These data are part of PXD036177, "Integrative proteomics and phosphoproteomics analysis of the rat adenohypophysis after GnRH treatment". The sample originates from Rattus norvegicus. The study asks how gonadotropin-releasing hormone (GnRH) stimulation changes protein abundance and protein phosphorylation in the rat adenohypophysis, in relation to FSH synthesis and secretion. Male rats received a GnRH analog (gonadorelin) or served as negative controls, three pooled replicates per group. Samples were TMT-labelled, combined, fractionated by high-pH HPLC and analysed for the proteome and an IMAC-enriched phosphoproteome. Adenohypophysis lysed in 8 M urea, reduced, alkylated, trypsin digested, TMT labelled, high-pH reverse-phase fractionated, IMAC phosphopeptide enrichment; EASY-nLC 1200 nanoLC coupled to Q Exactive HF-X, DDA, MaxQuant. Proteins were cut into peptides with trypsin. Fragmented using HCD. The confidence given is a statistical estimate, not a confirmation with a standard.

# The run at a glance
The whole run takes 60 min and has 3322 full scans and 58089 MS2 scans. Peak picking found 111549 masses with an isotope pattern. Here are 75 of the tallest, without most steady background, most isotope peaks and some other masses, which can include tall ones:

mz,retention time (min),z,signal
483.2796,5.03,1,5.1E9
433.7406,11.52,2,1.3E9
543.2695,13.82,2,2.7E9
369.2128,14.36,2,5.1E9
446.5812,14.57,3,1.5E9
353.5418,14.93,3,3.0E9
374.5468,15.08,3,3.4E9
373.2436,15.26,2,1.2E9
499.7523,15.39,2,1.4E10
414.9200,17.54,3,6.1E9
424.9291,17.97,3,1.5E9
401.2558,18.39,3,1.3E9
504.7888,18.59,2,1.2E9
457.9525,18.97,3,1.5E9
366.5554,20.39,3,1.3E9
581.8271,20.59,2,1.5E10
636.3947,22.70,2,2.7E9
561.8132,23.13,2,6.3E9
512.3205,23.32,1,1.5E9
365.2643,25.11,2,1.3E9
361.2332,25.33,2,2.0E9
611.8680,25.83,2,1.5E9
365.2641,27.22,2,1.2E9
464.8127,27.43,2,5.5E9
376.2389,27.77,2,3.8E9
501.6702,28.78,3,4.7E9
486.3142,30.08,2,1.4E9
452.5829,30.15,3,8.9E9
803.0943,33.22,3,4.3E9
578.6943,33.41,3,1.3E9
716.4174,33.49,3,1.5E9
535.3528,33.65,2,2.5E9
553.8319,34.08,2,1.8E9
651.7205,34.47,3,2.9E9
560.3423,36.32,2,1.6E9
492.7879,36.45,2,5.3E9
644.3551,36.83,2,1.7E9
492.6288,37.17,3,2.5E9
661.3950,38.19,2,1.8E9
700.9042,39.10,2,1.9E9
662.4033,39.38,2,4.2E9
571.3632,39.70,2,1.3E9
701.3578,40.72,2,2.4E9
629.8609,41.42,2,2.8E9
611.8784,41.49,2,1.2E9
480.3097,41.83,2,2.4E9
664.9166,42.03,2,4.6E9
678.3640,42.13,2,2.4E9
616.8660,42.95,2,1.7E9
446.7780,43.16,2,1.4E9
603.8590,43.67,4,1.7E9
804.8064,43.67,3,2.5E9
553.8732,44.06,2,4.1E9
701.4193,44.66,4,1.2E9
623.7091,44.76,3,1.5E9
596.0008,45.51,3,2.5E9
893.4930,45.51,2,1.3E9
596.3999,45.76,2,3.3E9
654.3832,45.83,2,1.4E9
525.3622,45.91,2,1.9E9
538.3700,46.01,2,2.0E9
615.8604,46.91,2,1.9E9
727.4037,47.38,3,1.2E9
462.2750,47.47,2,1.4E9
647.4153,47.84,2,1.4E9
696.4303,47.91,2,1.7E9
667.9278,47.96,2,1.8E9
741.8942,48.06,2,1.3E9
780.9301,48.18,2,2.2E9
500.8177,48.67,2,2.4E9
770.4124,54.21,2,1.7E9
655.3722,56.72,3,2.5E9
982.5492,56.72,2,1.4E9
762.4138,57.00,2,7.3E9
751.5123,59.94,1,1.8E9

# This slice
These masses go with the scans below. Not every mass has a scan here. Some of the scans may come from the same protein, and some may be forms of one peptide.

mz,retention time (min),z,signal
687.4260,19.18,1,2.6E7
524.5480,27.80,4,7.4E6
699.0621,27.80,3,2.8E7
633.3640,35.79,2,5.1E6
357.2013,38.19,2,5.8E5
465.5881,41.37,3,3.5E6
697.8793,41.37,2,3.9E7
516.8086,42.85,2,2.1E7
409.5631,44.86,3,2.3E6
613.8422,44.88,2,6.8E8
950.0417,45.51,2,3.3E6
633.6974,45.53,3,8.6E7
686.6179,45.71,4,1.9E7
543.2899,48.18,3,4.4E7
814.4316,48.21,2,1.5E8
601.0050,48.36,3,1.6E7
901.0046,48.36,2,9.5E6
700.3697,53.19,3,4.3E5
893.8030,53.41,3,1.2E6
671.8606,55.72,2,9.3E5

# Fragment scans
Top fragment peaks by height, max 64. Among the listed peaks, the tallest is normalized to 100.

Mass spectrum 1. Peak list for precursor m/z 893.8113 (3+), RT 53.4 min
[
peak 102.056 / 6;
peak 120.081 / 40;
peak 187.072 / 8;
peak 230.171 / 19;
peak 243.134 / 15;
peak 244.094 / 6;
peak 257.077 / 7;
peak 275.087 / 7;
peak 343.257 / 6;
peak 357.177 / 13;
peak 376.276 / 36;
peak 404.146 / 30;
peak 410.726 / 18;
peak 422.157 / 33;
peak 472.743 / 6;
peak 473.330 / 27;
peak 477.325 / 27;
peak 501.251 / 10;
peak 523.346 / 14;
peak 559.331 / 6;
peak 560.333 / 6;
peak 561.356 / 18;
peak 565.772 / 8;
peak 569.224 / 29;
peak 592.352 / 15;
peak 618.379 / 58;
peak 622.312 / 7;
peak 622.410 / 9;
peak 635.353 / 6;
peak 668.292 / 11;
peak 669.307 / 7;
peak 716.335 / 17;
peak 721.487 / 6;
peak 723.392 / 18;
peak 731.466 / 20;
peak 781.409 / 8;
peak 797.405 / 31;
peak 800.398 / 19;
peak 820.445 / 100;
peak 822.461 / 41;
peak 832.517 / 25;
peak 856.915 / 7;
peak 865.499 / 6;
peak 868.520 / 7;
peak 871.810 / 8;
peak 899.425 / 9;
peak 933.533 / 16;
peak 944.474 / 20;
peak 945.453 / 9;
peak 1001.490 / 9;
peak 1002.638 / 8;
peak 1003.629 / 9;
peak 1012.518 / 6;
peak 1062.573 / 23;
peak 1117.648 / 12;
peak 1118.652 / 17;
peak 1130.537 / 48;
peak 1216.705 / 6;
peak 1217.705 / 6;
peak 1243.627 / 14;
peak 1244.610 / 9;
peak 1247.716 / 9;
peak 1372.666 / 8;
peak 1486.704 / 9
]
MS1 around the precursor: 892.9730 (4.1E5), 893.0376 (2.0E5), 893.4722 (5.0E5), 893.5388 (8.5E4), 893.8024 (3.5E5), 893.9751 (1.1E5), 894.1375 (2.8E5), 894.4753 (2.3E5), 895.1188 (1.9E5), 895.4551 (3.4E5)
What it could be:
1) [+229.1629]-NPEEAELEDTLNQVM[+15.9949]VVFK[+229.1629] (prob. 90%)
Protein: Cullin-1 (Cul1, A0A8I5Y0H0)
Fragment ions: 376.276 is y(1), 523.346 is y(2), 622.410 is y(3), 721.487 is y(4), 868.520 is y(5), 899.425 is b(6), 1012.518 is b(7), 102.056 is imm(E), 120.081 is imm(F), 230.171 is cleaved tag

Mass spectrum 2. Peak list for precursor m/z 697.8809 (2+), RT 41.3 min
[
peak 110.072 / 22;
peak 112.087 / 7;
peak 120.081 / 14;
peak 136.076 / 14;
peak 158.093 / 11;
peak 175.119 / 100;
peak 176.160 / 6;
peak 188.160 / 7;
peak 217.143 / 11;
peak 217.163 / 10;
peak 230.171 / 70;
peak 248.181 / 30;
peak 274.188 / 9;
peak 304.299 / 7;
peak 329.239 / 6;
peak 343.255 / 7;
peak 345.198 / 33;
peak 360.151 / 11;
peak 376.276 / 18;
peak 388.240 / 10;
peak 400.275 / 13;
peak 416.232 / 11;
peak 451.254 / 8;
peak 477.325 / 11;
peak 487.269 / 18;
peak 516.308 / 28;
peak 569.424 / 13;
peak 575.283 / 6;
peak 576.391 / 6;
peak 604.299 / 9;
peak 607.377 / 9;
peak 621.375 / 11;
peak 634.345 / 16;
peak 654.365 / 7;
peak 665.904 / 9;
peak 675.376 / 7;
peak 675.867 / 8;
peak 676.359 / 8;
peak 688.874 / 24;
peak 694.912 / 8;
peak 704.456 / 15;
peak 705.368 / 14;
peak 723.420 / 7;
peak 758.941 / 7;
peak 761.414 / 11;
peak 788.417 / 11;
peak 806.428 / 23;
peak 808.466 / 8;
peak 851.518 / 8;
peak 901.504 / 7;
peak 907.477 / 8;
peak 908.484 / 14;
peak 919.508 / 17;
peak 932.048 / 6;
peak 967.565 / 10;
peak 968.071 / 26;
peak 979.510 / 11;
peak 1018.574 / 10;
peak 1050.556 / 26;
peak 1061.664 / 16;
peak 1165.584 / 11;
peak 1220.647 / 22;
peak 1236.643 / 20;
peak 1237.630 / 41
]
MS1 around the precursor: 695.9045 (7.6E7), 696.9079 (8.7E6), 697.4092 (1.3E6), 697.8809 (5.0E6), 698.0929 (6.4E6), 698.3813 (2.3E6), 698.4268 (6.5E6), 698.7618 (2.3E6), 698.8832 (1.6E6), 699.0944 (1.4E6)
What it could be:
1) [+229.1629]-DAAFATLVSDR (prob. 99%)
Protein: Nuclear pore complex protein Nup85 (Nup85, Q4QQS8)
Fragment ions: 175.119 is y(1), 761.414 is y(7), 908.484 is y(8), 979.510 is y(9), 1050.556 is y(10), 345.198 is b(1), 416.232 is b(2), 487.269 is b(3), 634.345 is b(4), 705.368 is b(5), 806.428 is b(6), 919.508 is b(7), 1018.574 is b(8), 1220.647 is b(10), 158.093 is y(1)-17, 360.151 is y(3)-17, 788.417 is b(6)-18, 901.504 is b(7)-18, 388.240 is a(2), 688.874 is precursor-18^2, 112.087 is imm(R-17), 120.081 is imm(F), 230.171 is cleaved tag

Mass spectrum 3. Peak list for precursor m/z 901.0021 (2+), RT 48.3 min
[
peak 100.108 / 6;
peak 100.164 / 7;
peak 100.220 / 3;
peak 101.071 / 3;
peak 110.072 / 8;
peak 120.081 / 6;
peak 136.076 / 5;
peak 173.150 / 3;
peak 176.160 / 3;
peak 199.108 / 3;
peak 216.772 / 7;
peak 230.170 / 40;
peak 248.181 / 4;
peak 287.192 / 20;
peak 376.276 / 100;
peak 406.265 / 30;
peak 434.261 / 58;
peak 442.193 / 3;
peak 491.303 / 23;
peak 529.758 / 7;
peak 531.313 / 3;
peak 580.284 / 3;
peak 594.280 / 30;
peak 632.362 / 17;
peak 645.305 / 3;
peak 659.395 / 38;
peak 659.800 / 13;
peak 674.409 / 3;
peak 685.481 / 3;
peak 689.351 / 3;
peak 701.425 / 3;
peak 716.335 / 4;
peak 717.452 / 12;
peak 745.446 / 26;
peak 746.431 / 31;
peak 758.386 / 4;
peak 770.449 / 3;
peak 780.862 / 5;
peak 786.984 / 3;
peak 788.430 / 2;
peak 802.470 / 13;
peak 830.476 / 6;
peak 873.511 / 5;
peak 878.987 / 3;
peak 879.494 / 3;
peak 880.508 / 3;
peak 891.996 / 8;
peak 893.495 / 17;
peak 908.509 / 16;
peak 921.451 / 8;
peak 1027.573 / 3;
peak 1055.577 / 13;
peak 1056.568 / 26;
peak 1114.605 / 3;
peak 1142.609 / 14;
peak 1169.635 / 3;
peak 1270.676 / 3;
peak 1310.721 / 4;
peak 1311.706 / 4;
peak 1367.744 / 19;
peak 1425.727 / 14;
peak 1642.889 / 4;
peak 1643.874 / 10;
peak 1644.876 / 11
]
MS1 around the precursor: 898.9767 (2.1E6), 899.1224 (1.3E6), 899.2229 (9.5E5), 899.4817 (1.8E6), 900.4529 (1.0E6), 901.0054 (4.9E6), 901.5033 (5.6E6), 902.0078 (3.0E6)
What it could be:
1) [+229.1629]-GFPTIYFSPAN[+0.9840]K[+229.1629] (prob. 99%)
Protein: Protein disulfide-isomerase A3 (Pdia3, P11598)
Fragment ions: 376.276 is y(1), 491.303 is y(2), 659.395 is y(4), 746.431 is y(5), 893.495 is y(6), 1169.635 is y(8), 1367.744 is y(10), 287.192 is b(1), 434.261 is b(2), 531.313 is b(3), 632.362 is b(4), 745.446 is b(5), 908.509 is b(6), 1055.577 is b(7), 1142.609 is b(8), 1425.727 is b(11), 406.265 is a(2), 717.452 is a(5), 891.996 is precursor-18^2, 199.108 is internal PT, 120.081 is imm(F), 136.076 is imm(Y), 230.170 is cleaved tag

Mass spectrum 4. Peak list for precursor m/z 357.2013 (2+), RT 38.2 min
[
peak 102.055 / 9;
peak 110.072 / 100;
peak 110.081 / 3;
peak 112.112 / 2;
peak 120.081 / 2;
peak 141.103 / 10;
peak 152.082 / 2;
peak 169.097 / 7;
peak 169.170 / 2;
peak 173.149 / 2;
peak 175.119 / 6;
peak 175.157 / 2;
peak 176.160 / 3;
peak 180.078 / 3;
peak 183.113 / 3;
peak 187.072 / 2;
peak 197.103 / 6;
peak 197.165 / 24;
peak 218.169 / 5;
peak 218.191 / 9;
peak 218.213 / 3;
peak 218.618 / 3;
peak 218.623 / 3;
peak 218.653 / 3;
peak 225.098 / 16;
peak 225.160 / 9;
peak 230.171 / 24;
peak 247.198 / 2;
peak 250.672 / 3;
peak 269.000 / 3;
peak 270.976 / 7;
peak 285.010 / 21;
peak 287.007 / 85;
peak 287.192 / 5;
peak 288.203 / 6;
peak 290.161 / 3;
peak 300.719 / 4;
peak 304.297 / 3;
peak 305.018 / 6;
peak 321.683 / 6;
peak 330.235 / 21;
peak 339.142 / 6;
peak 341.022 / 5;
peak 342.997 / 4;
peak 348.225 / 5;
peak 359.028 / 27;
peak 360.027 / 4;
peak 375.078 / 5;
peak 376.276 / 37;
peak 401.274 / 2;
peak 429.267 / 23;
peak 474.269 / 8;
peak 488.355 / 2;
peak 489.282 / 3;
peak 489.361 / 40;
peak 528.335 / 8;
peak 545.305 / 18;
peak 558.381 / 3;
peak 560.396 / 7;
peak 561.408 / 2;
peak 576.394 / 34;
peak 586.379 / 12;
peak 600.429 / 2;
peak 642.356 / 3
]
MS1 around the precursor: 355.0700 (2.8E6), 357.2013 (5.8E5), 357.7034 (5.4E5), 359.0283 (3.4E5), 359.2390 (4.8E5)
What it could be: unassigned

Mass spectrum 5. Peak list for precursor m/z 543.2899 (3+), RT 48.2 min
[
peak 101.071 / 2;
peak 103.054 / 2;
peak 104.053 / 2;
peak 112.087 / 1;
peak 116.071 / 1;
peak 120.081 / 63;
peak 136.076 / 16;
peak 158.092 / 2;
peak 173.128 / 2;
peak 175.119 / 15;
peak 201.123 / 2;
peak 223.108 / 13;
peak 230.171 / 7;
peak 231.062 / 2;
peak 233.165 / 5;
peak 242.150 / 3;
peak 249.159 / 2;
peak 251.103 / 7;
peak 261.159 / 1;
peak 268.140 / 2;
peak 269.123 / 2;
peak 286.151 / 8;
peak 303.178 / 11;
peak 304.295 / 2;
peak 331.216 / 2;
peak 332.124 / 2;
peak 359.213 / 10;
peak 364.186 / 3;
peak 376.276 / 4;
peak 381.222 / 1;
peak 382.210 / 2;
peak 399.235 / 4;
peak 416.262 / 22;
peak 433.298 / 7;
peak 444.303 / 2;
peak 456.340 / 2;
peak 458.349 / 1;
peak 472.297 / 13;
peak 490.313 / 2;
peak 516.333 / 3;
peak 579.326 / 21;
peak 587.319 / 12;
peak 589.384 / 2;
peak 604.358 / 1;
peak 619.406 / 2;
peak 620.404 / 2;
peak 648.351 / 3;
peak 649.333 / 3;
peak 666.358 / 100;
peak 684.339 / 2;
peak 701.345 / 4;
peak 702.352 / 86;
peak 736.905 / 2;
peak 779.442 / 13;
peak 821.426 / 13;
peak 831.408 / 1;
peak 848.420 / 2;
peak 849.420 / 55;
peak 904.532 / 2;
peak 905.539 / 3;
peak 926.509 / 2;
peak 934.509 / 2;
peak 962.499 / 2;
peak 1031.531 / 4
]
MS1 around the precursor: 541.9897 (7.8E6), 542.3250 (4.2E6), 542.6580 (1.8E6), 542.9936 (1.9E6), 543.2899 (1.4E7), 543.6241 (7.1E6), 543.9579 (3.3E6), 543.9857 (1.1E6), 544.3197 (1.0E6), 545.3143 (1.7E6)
What it could be:
1) [+229.1629]-ELN[+0.9840]DFISYLQR (prob. 99%)
Protein: Protein disulfide-isomerase A3 (Pdia3, P11598)
Fragment ions: 175.119 is y(1), 303.178 is y(2), 416.262 is y(3), 579.326 is y(4), 666.358 is y(5), 779.442 is y(6), 926.509 is y(7), 359.213 is b(1), 472.297 is b(2), 587.319 is b(3), 702.352 is b(4), 849.420 is b(5), 962.499 is b(6), 158.092 is y(1)-17, 286.151 is y(2)-17, 399.235 is y(3)-17, 648.351 is y(5)-18, 649.333 is y(5)-17, 381.222 is y(6)-18^2, 684.339 is b(4)-18, 831.408 is b(5)-18, 1031.531 is b(7)-18, 331.216 is a(1), 444.303 is a(2), 821.426 is a(5), 934.509 is a(6), 173.128 is internal IS-28, 201.123 is internal IS, 223.108 is internal SY-28, 231.062 is internal N[+0.9840]D, 233.165 is internal FI-28, 242.150 is internal LQ, 251.103 is internal SY, 261.159 is internal FI, 364.186 is internal ISY, 101.071 is imm(Q), 112.087 is imm(R-17), 120.081 is imm(F), 136.076 is imm(Y), 230.171 is cleaved tag

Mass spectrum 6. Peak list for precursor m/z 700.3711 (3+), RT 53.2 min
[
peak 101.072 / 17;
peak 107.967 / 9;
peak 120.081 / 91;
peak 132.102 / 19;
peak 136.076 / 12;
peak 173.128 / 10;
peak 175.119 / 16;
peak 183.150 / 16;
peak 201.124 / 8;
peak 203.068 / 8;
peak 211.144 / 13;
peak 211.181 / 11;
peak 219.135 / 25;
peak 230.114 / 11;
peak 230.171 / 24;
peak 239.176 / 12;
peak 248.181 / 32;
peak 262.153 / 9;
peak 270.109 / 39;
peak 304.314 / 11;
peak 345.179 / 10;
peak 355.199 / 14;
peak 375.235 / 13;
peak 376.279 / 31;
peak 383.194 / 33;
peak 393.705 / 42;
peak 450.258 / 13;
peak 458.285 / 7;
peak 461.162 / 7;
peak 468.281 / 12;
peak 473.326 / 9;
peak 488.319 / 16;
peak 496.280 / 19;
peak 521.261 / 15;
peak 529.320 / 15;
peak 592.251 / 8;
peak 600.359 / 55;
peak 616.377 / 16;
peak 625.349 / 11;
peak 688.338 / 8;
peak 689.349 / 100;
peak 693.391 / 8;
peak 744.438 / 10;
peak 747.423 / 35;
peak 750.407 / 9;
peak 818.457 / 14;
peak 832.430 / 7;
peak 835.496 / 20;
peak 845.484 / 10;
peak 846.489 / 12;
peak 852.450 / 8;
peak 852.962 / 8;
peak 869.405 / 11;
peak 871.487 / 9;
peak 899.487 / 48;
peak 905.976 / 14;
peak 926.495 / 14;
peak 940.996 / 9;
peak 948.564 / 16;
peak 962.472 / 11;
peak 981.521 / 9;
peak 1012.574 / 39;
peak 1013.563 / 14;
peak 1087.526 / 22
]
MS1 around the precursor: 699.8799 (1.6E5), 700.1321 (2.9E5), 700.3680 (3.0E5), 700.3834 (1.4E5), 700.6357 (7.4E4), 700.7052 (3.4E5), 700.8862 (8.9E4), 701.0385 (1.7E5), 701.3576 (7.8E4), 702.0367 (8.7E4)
What it could be:
1) [+229.1629]-M[+15.9949]GSPAPLLPGDLLGGGSDSI (prob. 90%)
Protein: Trinucleotide repeat containing adaptor 6B (Tnrc6b, A0A0G2K6R0)
Fragment ions: 132.102 is y(1), 219.135 is y(2), 592.251 is y(7), 1087.526 is y(12), 521.261 is b(3), 689.349 is b(5), 899.487 is b(7), 1012.574 is b(8), 201.124 is y(2)-18, 625.349 is b(5)-64, 871.487 is a(7), 270.109 is internal PGD, 383.194 is internal LPGD, 496.280 is internal PGDLL, 230.171 is cleaved tag

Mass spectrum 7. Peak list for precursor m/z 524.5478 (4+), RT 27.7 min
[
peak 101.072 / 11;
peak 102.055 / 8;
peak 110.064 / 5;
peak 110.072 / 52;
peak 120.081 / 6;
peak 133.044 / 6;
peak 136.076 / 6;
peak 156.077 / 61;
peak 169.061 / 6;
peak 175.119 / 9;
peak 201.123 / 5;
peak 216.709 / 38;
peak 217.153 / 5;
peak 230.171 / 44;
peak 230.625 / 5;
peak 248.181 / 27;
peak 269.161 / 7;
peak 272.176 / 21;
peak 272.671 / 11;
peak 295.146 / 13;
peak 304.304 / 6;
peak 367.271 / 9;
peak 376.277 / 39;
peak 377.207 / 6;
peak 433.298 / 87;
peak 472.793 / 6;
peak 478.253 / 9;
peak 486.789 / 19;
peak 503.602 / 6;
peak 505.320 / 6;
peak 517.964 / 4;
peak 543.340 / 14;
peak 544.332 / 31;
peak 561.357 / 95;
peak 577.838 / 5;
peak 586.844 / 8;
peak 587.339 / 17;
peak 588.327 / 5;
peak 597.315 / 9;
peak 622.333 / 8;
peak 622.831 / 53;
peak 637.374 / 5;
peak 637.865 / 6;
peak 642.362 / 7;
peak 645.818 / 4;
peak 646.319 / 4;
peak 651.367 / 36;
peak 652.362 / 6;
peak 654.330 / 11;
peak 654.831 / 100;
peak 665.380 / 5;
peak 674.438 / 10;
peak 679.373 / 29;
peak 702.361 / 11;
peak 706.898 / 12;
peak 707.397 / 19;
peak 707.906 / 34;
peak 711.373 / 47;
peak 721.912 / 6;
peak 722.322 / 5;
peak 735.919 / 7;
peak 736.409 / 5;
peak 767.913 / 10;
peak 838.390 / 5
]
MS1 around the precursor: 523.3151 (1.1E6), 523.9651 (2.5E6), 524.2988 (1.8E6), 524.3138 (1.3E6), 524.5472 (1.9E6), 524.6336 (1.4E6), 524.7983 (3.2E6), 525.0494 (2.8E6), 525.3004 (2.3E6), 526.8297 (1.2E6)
What it could be:
1) [+229.1629]-M[+15.9949]TEDNK[+229.1629]DLIQGK[+229.1629] (prob. 99%)
Protein: Protein disulfide-isomerase A3 (Pdia3, P11598)
Fragment ions: 376.277 is y(1), 433.298 is y(2), 217.153 is y(2)^2, 561.357 is y(3), 674.438 is y(4), 377.207 is b(1), 478.253 is b(2), 722.322 is b(4), 597.315 is b(6)^2, 654.831 is b(7)^2, 711.373 is b(8)^2, 767.913 is b(9)^2, 544.332 is y(3)-17, 272.671 is y(3)-17^2, 645.818 is b(7)-18^2, 646.319 is b(7)-17^2, 702.361 is b(8)-18^2, 587.339 is internal DNK[+229.1629], 101.072 is imm(Q), 102.055 is imm(E), 230.171 is cleaved tag

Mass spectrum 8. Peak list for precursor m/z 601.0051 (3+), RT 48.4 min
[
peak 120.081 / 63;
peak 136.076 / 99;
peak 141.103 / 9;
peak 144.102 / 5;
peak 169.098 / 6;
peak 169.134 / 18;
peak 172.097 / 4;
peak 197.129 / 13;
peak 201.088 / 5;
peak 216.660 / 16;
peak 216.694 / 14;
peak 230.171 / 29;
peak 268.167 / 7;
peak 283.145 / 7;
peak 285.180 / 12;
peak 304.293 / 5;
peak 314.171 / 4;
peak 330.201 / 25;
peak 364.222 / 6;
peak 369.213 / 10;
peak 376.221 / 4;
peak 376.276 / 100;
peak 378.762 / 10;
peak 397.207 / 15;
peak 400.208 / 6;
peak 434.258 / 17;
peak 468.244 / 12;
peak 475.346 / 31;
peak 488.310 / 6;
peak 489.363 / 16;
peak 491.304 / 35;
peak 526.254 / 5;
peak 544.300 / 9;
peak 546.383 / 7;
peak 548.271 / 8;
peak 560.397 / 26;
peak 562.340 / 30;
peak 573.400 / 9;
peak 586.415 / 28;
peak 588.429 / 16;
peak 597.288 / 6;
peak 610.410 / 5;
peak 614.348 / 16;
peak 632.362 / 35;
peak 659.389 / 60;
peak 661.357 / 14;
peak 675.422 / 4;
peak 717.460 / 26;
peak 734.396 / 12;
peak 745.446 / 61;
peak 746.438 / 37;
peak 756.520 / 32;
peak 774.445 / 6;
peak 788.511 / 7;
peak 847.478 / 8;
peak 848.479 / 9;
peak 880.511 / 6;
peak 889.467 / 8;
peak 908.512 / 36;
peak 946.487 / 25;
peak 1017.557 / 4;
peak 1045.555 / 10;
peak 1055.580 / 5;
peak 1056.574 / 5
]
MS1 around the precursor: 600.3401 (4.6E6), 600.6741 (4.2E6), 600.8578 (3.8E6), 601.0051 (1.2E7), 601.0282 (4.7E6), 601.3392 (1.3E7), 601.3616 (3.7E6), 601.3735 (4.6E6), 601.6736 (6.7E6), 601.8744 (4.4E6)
Same neutral mass as scan 3, in a different charge state and at about the same time. The peaks in common include scan 3's b(2), b(4), b(5), b(6), b(7), y(1), y(2) and y(4).
What it could be:
1) [+229.1629]-GFPTIYFSPAN[+0.9840]K[+229.1629] (prob. 99%)
Protein: Protein disulfide-isomerase A3 (Pdia3, P11598)
Fragment ions: 376.276 is y(1), 491.304 is y(2), 562.340 is y(3), 659.389 is y(4), 330.201 is y(4)^2, 434.258 is b(2), 632.362 is b(4), 745.446 is b(5), 908.512 is b(6), 1055.580 is b(7), 614.348 is b(4)-18, 880.511 is a(6), 141.103 is internal PA-28, 169.098 is internal PA, 120.081 is imm(F), 136.076 is imm(Y), 230.171 is cleaved tag, 1056.574 is b(7) iso1

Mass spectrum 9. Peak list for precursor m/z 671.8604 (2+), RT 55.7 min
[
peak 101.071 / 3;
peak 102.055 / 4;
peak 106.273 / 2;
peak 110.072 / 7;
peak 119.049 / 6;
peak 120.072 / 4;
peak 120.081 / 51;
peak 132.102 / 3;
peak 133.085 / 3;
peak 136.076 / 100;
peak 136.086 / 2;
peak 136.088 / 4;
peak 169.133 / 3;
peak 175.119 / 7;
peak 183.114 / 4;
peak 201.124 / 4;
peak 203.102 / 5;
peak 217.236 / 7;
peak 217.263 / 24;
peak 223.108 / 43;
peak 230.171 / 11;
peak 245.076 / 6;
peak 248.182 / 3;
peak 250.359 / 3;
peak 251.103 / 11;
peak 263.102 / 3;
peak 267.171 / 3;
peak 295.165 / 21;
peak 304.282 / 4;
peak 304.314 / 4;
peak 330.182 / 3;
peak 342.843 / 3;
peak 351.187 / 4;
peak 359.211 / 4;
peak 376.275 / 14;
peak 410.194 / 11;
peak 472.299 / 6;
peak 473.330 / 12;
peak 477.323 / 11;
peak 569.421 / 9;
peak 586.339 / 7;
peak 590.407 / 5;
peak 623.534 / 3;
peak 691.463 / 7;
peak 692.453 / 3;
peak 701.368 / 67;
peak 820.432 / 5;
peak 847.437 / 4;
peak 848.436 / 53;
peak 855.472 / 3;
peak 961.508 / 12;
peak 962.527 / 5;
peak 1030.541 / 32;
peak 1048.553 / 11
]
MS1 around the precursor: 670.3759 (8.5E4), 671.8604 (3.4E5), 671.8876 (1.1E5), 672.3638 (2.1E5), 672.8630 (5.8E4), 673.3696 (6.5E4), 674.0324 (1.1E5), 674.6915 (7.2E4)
What it could be:
1) [+229.1629]-ELNDFISYL (prob. 99%)
Protein: Protein disulfide-isomerase A3 (Pdia3, P11598)
Fragment ions: 132.102 is y(1), 295.165 is y(2), 359.211 is b(1), 472.299 is b(2), 586.339 is b(3), 701.368 is b(4), 848.436 is b(5), 1048.553 is b(7), 1030.541 is b(7)-18, 183.114 is internal IS-18, 201.124 is internal IS, 223.108 is internal SY-28, 251.103 is internal SY, 263.102 is internal DF, 102.055 is imm(E), 120.081 is imm(F), 136.076 is imm(Y), 230.171 is cleaved tag

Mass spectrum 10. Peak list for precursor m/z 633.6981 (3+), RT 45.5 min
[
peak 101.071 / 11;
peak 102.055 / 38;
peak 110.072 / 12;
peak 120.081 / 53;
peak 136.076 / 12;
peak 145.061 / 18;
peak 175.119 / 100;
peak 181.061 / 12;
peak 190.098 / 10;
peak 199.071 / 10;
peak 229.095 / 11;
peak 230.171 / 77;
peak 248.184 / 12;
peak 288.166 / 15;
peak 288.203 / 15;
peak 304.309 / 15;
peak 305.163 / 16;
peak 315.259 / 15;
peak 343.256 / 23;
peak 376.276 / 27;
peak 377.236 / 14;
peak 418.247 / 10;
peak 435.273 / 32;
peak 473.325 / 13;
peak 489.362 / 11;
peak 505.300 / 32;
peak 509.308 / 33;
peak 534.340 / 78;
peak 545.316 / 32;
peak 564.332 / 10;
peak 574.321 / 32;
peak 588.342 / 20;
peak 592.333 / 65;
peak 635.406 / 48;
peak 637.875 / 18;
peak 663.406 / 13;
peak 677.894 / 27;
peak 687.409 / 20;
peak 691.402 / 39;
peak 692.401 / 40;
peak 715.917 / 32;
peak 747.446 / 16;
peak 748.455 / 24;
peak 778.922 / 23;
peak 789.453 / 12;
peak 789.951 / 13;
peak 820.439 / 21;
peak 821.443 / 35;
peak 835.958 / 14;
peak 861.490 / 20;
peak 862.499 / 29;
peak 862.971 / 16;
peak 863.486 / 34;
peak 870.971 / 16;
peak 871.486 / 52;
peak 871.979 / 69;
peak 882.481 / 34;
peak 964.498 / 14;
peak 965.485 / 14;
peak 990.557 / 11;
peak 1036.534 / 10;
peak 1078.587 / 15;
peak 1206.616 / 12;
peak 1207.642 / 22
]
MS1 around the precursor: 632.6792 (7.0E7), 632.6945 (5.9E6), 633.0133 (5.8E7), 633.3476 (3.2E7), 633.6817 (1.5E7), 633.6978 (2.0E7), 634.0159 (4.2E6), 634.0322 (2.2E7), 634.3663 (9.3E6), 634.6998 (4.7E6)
What it could be:
1) [+229.1629]-ISDK[+229.1629]DASVVGFFR (prob. 99%)
Protein: Protein disulfide-isomerase A3 (Pdia3, P11598)
Fragment ions: 175.119 is y(1), 882.481 is y(8), 677.894 is y(10)^2, 778.922 is y(12)^2, 343.256 is b(1), 545.316 is b(3), 509.308 is b(5)^2, 588.342 is b(7)^2, 637.875 is b(8)^2, 687.409 is b(9)^2, 715.917 is b(10)^2, 789.453 is b(11)^2, 305.163 is y(2)-17, 315.259 is a(1), 120.081 is imm(F), 230.171 is cleaved tag, 789.951 is b(11)^2 iso1

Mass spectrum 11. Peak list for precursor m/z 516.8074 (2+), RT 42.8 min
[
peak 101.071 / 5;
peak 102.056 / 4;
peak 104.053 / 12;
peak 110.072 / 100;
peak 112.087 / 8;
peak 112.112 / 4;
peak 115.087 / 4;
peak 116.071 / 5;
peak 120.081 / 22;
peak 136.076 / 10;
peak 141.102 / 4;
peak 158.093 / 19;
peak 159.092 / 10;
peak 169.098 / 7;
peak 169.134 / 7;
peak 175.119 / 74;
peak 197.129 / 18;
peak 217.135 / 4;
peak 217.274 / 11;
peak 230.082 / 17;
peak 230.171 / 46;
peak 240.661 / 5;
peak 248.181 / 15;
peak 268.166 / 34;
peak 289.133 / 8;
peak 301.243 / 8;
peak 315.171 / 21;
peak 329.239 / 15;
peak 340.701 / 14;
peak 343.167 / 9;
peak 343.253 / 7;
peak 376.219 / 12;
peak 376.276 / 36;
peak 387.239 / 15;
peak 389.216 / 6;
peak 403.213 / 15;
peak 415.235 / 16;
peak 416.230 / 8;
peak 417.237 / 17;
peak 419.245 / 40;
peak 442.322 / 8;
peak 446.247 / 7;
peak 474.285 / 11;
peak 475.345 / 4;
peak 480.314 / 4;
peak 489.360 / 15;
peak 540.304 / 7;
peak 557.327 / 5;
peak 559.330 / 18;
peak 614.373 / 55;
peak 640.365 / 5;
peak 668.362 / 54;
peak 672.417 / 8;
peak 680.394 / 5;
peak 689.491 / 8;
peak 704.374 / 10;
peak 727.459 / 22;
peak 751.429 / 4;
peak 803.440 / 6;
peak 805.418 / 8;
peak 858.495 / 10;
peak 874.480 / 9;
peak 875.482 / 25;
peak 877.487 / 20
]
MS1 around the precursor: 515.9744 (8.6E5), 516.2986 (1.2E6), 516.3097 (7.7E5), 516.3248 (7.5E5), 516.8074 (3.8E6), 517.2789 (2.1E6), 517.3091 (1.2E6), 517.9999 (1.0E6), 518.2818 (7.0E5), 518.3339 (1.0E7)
What it could be:
1) [+229.1629]-VLGDLMR (prob. 95%)
Protein: Nuclear pore complex protein Nup85 (Nup85, Q4QQS8)
Fragment ions: 175.119 is y(1), 419.245 is y(3), 704.374 is y(6), 329.239 is b(1), 442.322 is b(2), 614.373 is b(4), 727.459 is b(5), 858.495 is b(6), 158.093 is y(1)-17, 289.133 is y(2)-17, 301.243 is a(1), 104.053 is imm(M), 112.087 is imm(R-17), 230.171 is cleaved tag

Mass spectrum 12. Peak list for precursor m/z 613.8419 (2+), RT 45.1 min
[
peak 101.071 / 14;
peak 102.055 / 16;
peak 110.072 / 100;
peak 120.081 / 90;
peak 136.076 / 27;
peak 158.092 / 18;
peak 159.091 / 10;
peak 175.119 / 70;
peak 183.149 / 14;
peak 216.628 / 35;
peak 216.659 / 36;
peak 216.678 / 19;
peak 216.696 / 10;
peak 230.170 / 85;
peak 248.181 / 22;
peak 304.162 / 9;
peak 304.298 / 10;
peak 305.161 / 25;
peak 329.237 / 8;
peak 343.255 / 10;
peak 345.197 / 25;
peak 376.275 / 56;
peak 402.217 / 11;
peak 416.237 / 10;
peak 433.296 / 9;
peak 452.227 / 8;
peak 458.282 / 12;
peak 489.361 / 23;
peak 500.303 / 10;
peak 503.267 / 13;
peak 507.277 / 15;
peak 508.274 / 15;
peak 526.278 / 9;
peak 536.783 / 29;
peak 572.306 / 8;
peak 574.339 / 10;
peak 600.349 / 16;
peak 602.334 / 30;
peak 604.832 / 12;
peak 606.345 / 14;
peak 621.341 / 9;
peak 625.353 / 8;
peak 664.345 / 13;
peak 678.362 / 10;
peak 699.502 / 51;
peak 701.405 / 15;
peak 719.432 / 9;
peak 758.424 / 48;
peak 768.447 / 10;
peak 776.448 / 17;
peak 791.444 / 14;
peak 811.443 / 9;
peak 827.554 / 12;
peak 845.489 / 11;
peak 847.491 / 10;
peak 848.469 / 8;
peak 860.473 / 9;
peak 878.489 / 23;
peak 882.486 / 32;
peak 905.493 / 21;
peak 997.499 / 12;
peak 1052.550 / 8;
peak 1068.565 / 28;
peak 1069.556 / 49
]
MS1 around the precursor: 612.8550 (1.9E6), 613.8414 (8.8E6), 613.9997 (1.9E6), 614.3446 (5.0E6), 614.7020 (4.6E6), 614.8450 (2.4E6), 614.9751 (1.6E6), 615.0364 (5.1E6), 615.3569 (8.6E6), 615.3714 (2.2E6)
What it could be:
1) [+229.1629]-DASVVGFFR (prob. 99%)
Protein: Protein disulfide-isomerase A3 (Pdia3, P11598)
Fragment ions: 175.119 is y(1), 526.278 is y(4), 625.353 is y(5), 811.443 is y(7), 882.486 is y(8), 345.197 is b(1), 416.237 is b(2), 503.267 is b(3), 602.334 is b(4), 701.405 is b(5), 758.424 is b(6), 905.493 is b(7), 1052.550 is b(8), 158.092 is y(1)-17, 305.161 is y(2)-17, 452.227 is y(3)-17, 574.339 is a(4), 604.832 is precursor-18^2, 120.081 is imm(F), 230.170 is cleaved tag

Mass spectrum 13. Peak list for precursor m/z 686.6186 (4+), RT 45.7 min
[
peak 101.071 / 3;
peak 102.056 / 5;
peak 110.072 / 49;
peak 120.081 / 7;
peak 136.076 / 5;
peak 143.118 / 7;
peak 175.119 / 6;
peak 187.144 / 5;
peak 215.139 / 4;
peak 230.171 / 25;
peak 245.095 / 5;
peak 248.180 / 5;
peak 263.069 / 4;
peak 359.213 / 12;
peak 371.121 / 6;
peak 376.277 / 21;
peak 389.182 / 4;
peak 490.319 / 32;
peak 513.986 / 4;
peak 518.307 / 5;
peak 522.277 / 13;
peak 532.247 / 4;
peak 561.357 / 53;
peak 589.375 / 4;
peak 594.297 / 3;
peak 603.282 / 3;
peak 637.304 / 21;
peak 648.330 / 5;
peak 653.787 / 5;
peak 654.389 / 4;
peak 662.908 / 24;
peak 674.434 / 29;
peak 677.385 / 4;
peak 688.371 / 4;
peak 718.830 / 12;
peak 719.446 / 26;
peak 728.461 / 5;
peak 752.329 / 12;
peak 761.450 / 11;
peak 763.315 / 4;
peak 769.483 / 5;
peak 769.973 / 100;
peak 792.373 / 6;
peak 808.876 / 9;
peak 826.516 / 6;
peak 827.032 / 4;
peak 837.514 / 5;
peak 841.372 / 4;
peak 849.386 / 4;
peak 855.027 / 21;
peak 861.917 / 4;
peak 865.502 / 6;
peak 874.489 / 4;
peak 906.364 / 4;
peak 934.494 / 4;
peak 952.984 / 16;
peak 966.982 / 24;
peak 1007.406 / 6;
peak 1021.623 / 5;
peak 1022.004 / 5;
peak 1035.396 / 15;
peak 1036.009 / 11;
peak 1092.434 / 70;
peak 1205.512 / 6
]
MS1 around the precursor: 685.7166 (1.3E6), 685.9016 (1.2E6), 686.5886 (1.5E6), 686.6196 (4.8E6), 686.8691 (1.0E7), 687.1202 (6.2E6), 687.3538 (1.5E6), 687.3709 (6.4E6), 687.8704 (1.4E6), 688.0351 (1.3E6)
What it could be:
1) [+229.1629]-EYDDN[-17.0265]GEGITIFRPLHLANK[+229.1629] (prob. 75%)
2) other (prob. 25%)
Protein: Protein disulfide-isomerase A3 (Pdia3, P11598), if the peptide is right
Fragment ions: 376.277 is y(1), 490.319 is y(2), 561.357 is y(3), 674.434 is y(4), 589.375 is y(8)^2, 662.908 is y(9)^2, 719.446 is y(10)^2, 769.973 is y(11)^2, 826.516 is y(12)^2, 855.027 is y(13)^2, 359.213 is b(1), 522.277 is b(2), 637.304 is b(3), 752.329 is b(4), 906.364 is b(6), 1092.434 is b(8), 1205.512 is b(9), 861.917 is b(13)^2, 966.982 is b(15)^2, 654.389 is y(9)-17^2, 187.144 is internal IT-28, 215.139 is internal IT, 518.307 is internal TIFR, 102.056 is imm(E), 110.072 is imm(H), 120.081 is imm(F), 136.076 is imm(Y), 230.171 is cleaved tag

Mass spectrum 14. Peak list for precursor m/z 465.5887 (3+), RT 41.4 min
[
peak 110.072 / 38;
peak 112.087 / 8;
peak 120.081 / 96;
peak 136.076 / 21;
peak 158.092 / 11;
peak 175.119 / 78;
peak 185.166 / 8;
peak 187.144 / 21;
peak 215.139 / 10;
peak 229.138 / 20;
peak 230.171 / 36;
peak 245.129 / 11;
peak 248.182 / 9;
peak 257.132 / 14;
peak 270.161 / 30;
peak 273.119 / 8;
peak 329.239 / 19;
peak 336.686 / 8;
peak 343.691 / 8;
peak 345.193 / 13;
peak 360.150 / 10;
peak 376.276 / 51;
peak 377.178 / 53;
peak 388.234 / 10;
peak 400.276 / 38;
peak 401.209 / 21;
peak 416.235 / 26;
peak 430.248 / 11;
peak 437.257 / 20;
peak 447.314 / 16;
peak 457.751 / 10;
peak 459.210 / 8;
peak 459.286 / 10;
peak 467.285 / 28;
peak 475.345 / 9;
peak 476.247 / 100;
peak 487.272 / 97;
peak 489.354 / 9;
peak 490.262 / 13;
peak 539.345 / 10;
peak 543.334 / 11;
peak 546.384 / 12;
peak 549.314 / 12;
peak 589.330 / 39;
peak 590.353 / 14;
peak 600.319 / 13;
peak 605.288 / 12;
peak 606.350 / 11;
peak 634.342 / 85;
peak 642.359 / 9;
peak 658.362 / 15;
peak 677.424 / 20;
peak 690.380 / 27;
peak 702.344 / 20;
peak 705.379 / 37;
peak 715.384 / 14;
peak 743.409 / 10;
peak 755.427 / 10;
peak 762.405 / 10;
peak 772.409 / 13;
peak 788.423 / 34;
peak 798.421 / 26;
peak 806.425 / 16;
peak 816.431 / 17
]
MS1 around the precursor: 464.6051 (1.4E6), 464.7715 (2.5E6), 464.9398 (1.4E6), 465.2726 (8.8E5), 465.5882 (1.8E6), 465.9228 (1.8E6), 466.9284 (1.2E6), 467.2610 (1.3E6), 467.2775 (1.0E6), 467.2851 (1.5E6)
Same neutral mass as scan 2, in a different charge state and at about the same time. Shared peaks include that scan's b(2), b(3), b(4), b(5), b(6) and y(1).
What it could be:
1) [+229.1629]-DAAFATLVSDR (prob. 99%)
Protein: Nuclear pore complex protein Nup85 (Nup85, Q4QQS8)
Fragment ions: 175.119 is y(1), 377.178 is y(3), 476.247 is y(4), 589.330 is y(5), 690.380 is y(6), 490.262 is y(9)^2, 416.235 is b(2), 487.272 is b(3), 634.342 is b(4), 705.379 is b(5), 806.425 is b(6), 158.092 is y(1)-17, 273.119 is y(2)-17, 360.150 is y(3)-17, 336.686 is y(6)-18^2, 743.409 is y(7)-18, 788.423 is b(6)-18, 606.350 is a(4), 187.144 is internal TL-28, 215.139 is internal TL, 112.087 is imm(R-17), 120.081 is imm(F), 230.171 is cleaved tag

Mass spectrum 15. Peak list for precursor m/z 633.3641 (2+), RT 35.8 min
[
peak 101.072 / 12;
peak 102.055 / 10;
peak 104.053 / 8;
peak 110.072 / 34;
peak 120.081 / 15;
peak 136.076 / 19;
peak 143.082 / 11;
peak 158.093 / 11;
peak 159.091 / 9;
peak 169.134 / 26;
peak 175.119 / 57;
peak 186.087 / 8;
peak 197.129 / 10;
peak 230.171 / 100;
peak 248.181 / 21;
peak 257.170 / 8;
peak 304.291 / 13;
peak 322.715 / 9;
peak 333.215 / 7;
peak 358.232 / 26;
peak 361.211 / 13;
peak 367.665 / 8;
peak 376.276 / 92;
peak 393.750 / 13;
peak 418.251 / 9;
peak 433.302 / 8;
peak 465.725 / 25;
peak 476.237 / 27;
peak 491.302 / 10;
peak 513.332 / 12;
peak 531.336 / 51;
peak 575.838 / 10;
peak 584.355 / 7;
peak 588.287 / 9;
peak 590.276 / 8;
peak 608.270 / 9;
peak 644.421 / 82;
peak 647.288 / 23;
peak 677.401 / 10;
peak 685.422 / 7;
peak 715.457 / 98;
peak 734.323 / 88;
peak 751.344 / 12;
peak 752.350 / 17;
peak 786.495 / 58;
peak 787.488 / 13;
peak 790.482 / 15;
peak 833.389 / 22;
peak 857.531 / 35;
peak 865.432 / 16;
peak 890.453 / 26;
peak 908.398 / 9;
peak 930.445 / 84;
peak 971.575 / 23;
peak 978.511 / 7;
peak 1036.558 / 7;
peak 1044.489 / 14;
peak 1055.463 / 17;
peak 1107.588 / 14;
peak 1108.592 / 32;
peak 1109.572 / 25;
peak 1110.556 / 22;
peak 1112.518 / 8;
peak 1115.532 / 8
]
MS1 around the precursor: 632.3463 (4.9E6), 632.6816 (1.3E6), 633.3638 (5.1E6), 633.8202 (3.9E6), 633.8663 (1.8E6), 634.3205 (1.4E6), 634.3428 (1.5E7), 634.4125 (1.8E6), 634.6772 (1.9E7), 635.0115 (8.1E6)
What it could be:
1) [+229.1629]-MDLSVDK[+229.1629] (prob. 90%)
Protein: Trinucleotide repeat containing adaptor 6B (Tnrc6b, A0A0G2K6R0)
Fragment ions: 376.276 is y(1), 491.302 is y(2), 677.401 is y(4), 790.482 is y(5), 361.211 is b(1), 476.237 is b(2), 890.453 is b(6), 333.215 is a(1), 104.053 is imm(M), 230.171 is cleaved tag
Probable co-eluting peptide: [+229.1629]-TSILAAANPVSGHYDR, charge 3, m/z 634.34; its peaks: 175.119 is y(1), 418.251 is b(2), 531.336 is b(3), 644.421 is b(4), 647.288 is y(5), 715.457 is b(5), 734.323 is y(6), 786.495 is b(6), 833.389 is y(7), 857.531 is b(7), 930.445 is y(8), 971.575 is b(8), 1044.489 is y(9)

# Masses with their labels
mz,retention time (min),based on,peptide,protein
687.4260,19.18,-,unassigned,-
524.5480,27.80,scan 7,[+229.1629]-M[+15.9949]TEDNK[+229.1629]DLIQGK[+229.1629],Pdia3
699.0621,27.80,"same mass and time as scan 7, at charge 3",[+229.1629]-M[+15.9949]TEDNK[+229.1629]DLIQGK[+229.1629],Pdia3
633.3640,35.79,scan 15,[+229.1629]-MDLSVDK[+229.1629],Tnrc6b
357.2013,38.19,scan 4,unassigned,-
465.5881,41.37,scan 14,[+229.1629]-DAAFATLVSDR,Nup85
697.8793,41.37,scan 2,[+229.1629]-DAAFATLVSDR,Nup85
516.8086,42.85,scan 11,[+229.1629]-VLGDLMR,Nup85
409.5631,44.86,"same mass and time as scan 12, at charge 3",[+229.1629]-DASVVGFFR,Pdia3
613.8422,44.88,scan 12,[+229.1629]-DASVVGFFR,Pdia3
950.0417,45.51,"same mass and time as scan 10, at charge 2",[+229.1629]-ISDK[+229.1629]DASVVGFFR,Pdia3
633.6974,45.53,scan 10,[+229.1629]-ISDK[+229.1629]DASVVGFFR,Pdia3
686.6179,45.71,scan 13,[+229.1629]-EYDDN[-17.0265]GEGITIFRPLHLANK[+229.1629] (uncertain),"Pdia3, if the peptide is right"
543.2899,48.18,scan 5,[+229.1629]-ELN[+0.9840]DFISYLQR,Pdia3
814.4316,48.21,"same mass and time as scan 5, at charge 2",[+229.1629]-ELN[+0.9840]DFISYLQR,Pdia3
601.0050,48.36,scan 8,[+229.1629]-GFPTIYFSPAN[+0.9840]K[+229.1629],Pdia3
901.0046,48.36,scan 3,[+229.1629]-GFPTIYFSPAN[+0.9840]K[+229.1629],Pdia3
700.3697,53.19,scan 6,[+229.1629]-M[+15.9949]GSPAPLLPGDLLGGGSDSI,Tnrc6b
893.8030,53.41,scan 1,[+229.1629]-NPEEAELEDTLNQVM[+15.9949]VVFK[+229.1629],Cul1
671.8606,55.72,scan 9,[+229.1629]-ELNDFISYL,Pdia3

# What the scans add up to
- Scans 2, 11 and 14: 2 peptides of Nuclear pore complex protein Nup85 (Nup85, Q4QQS8). These scans cover residues 232-238 and 495-505 of its 656 residues.
- Scans 3, 5, 7, 8, 9, 10 and 12: 6 peptides of Protein disulfide-isomerase A3 (Pdia3, P11598). These scans cover residues 149-161, 247-258, 449-460 and 472-482 of its 505 residues. Scan 13 may belong here too.
- Scans 6 and 15: 2 peptides of Trinucleotide repeat containing adaptor 6B (Tnrc6b, A0A0G2K6R0). These scans cover residues 1116-1122 and 1856-1875 of its 1875 residues.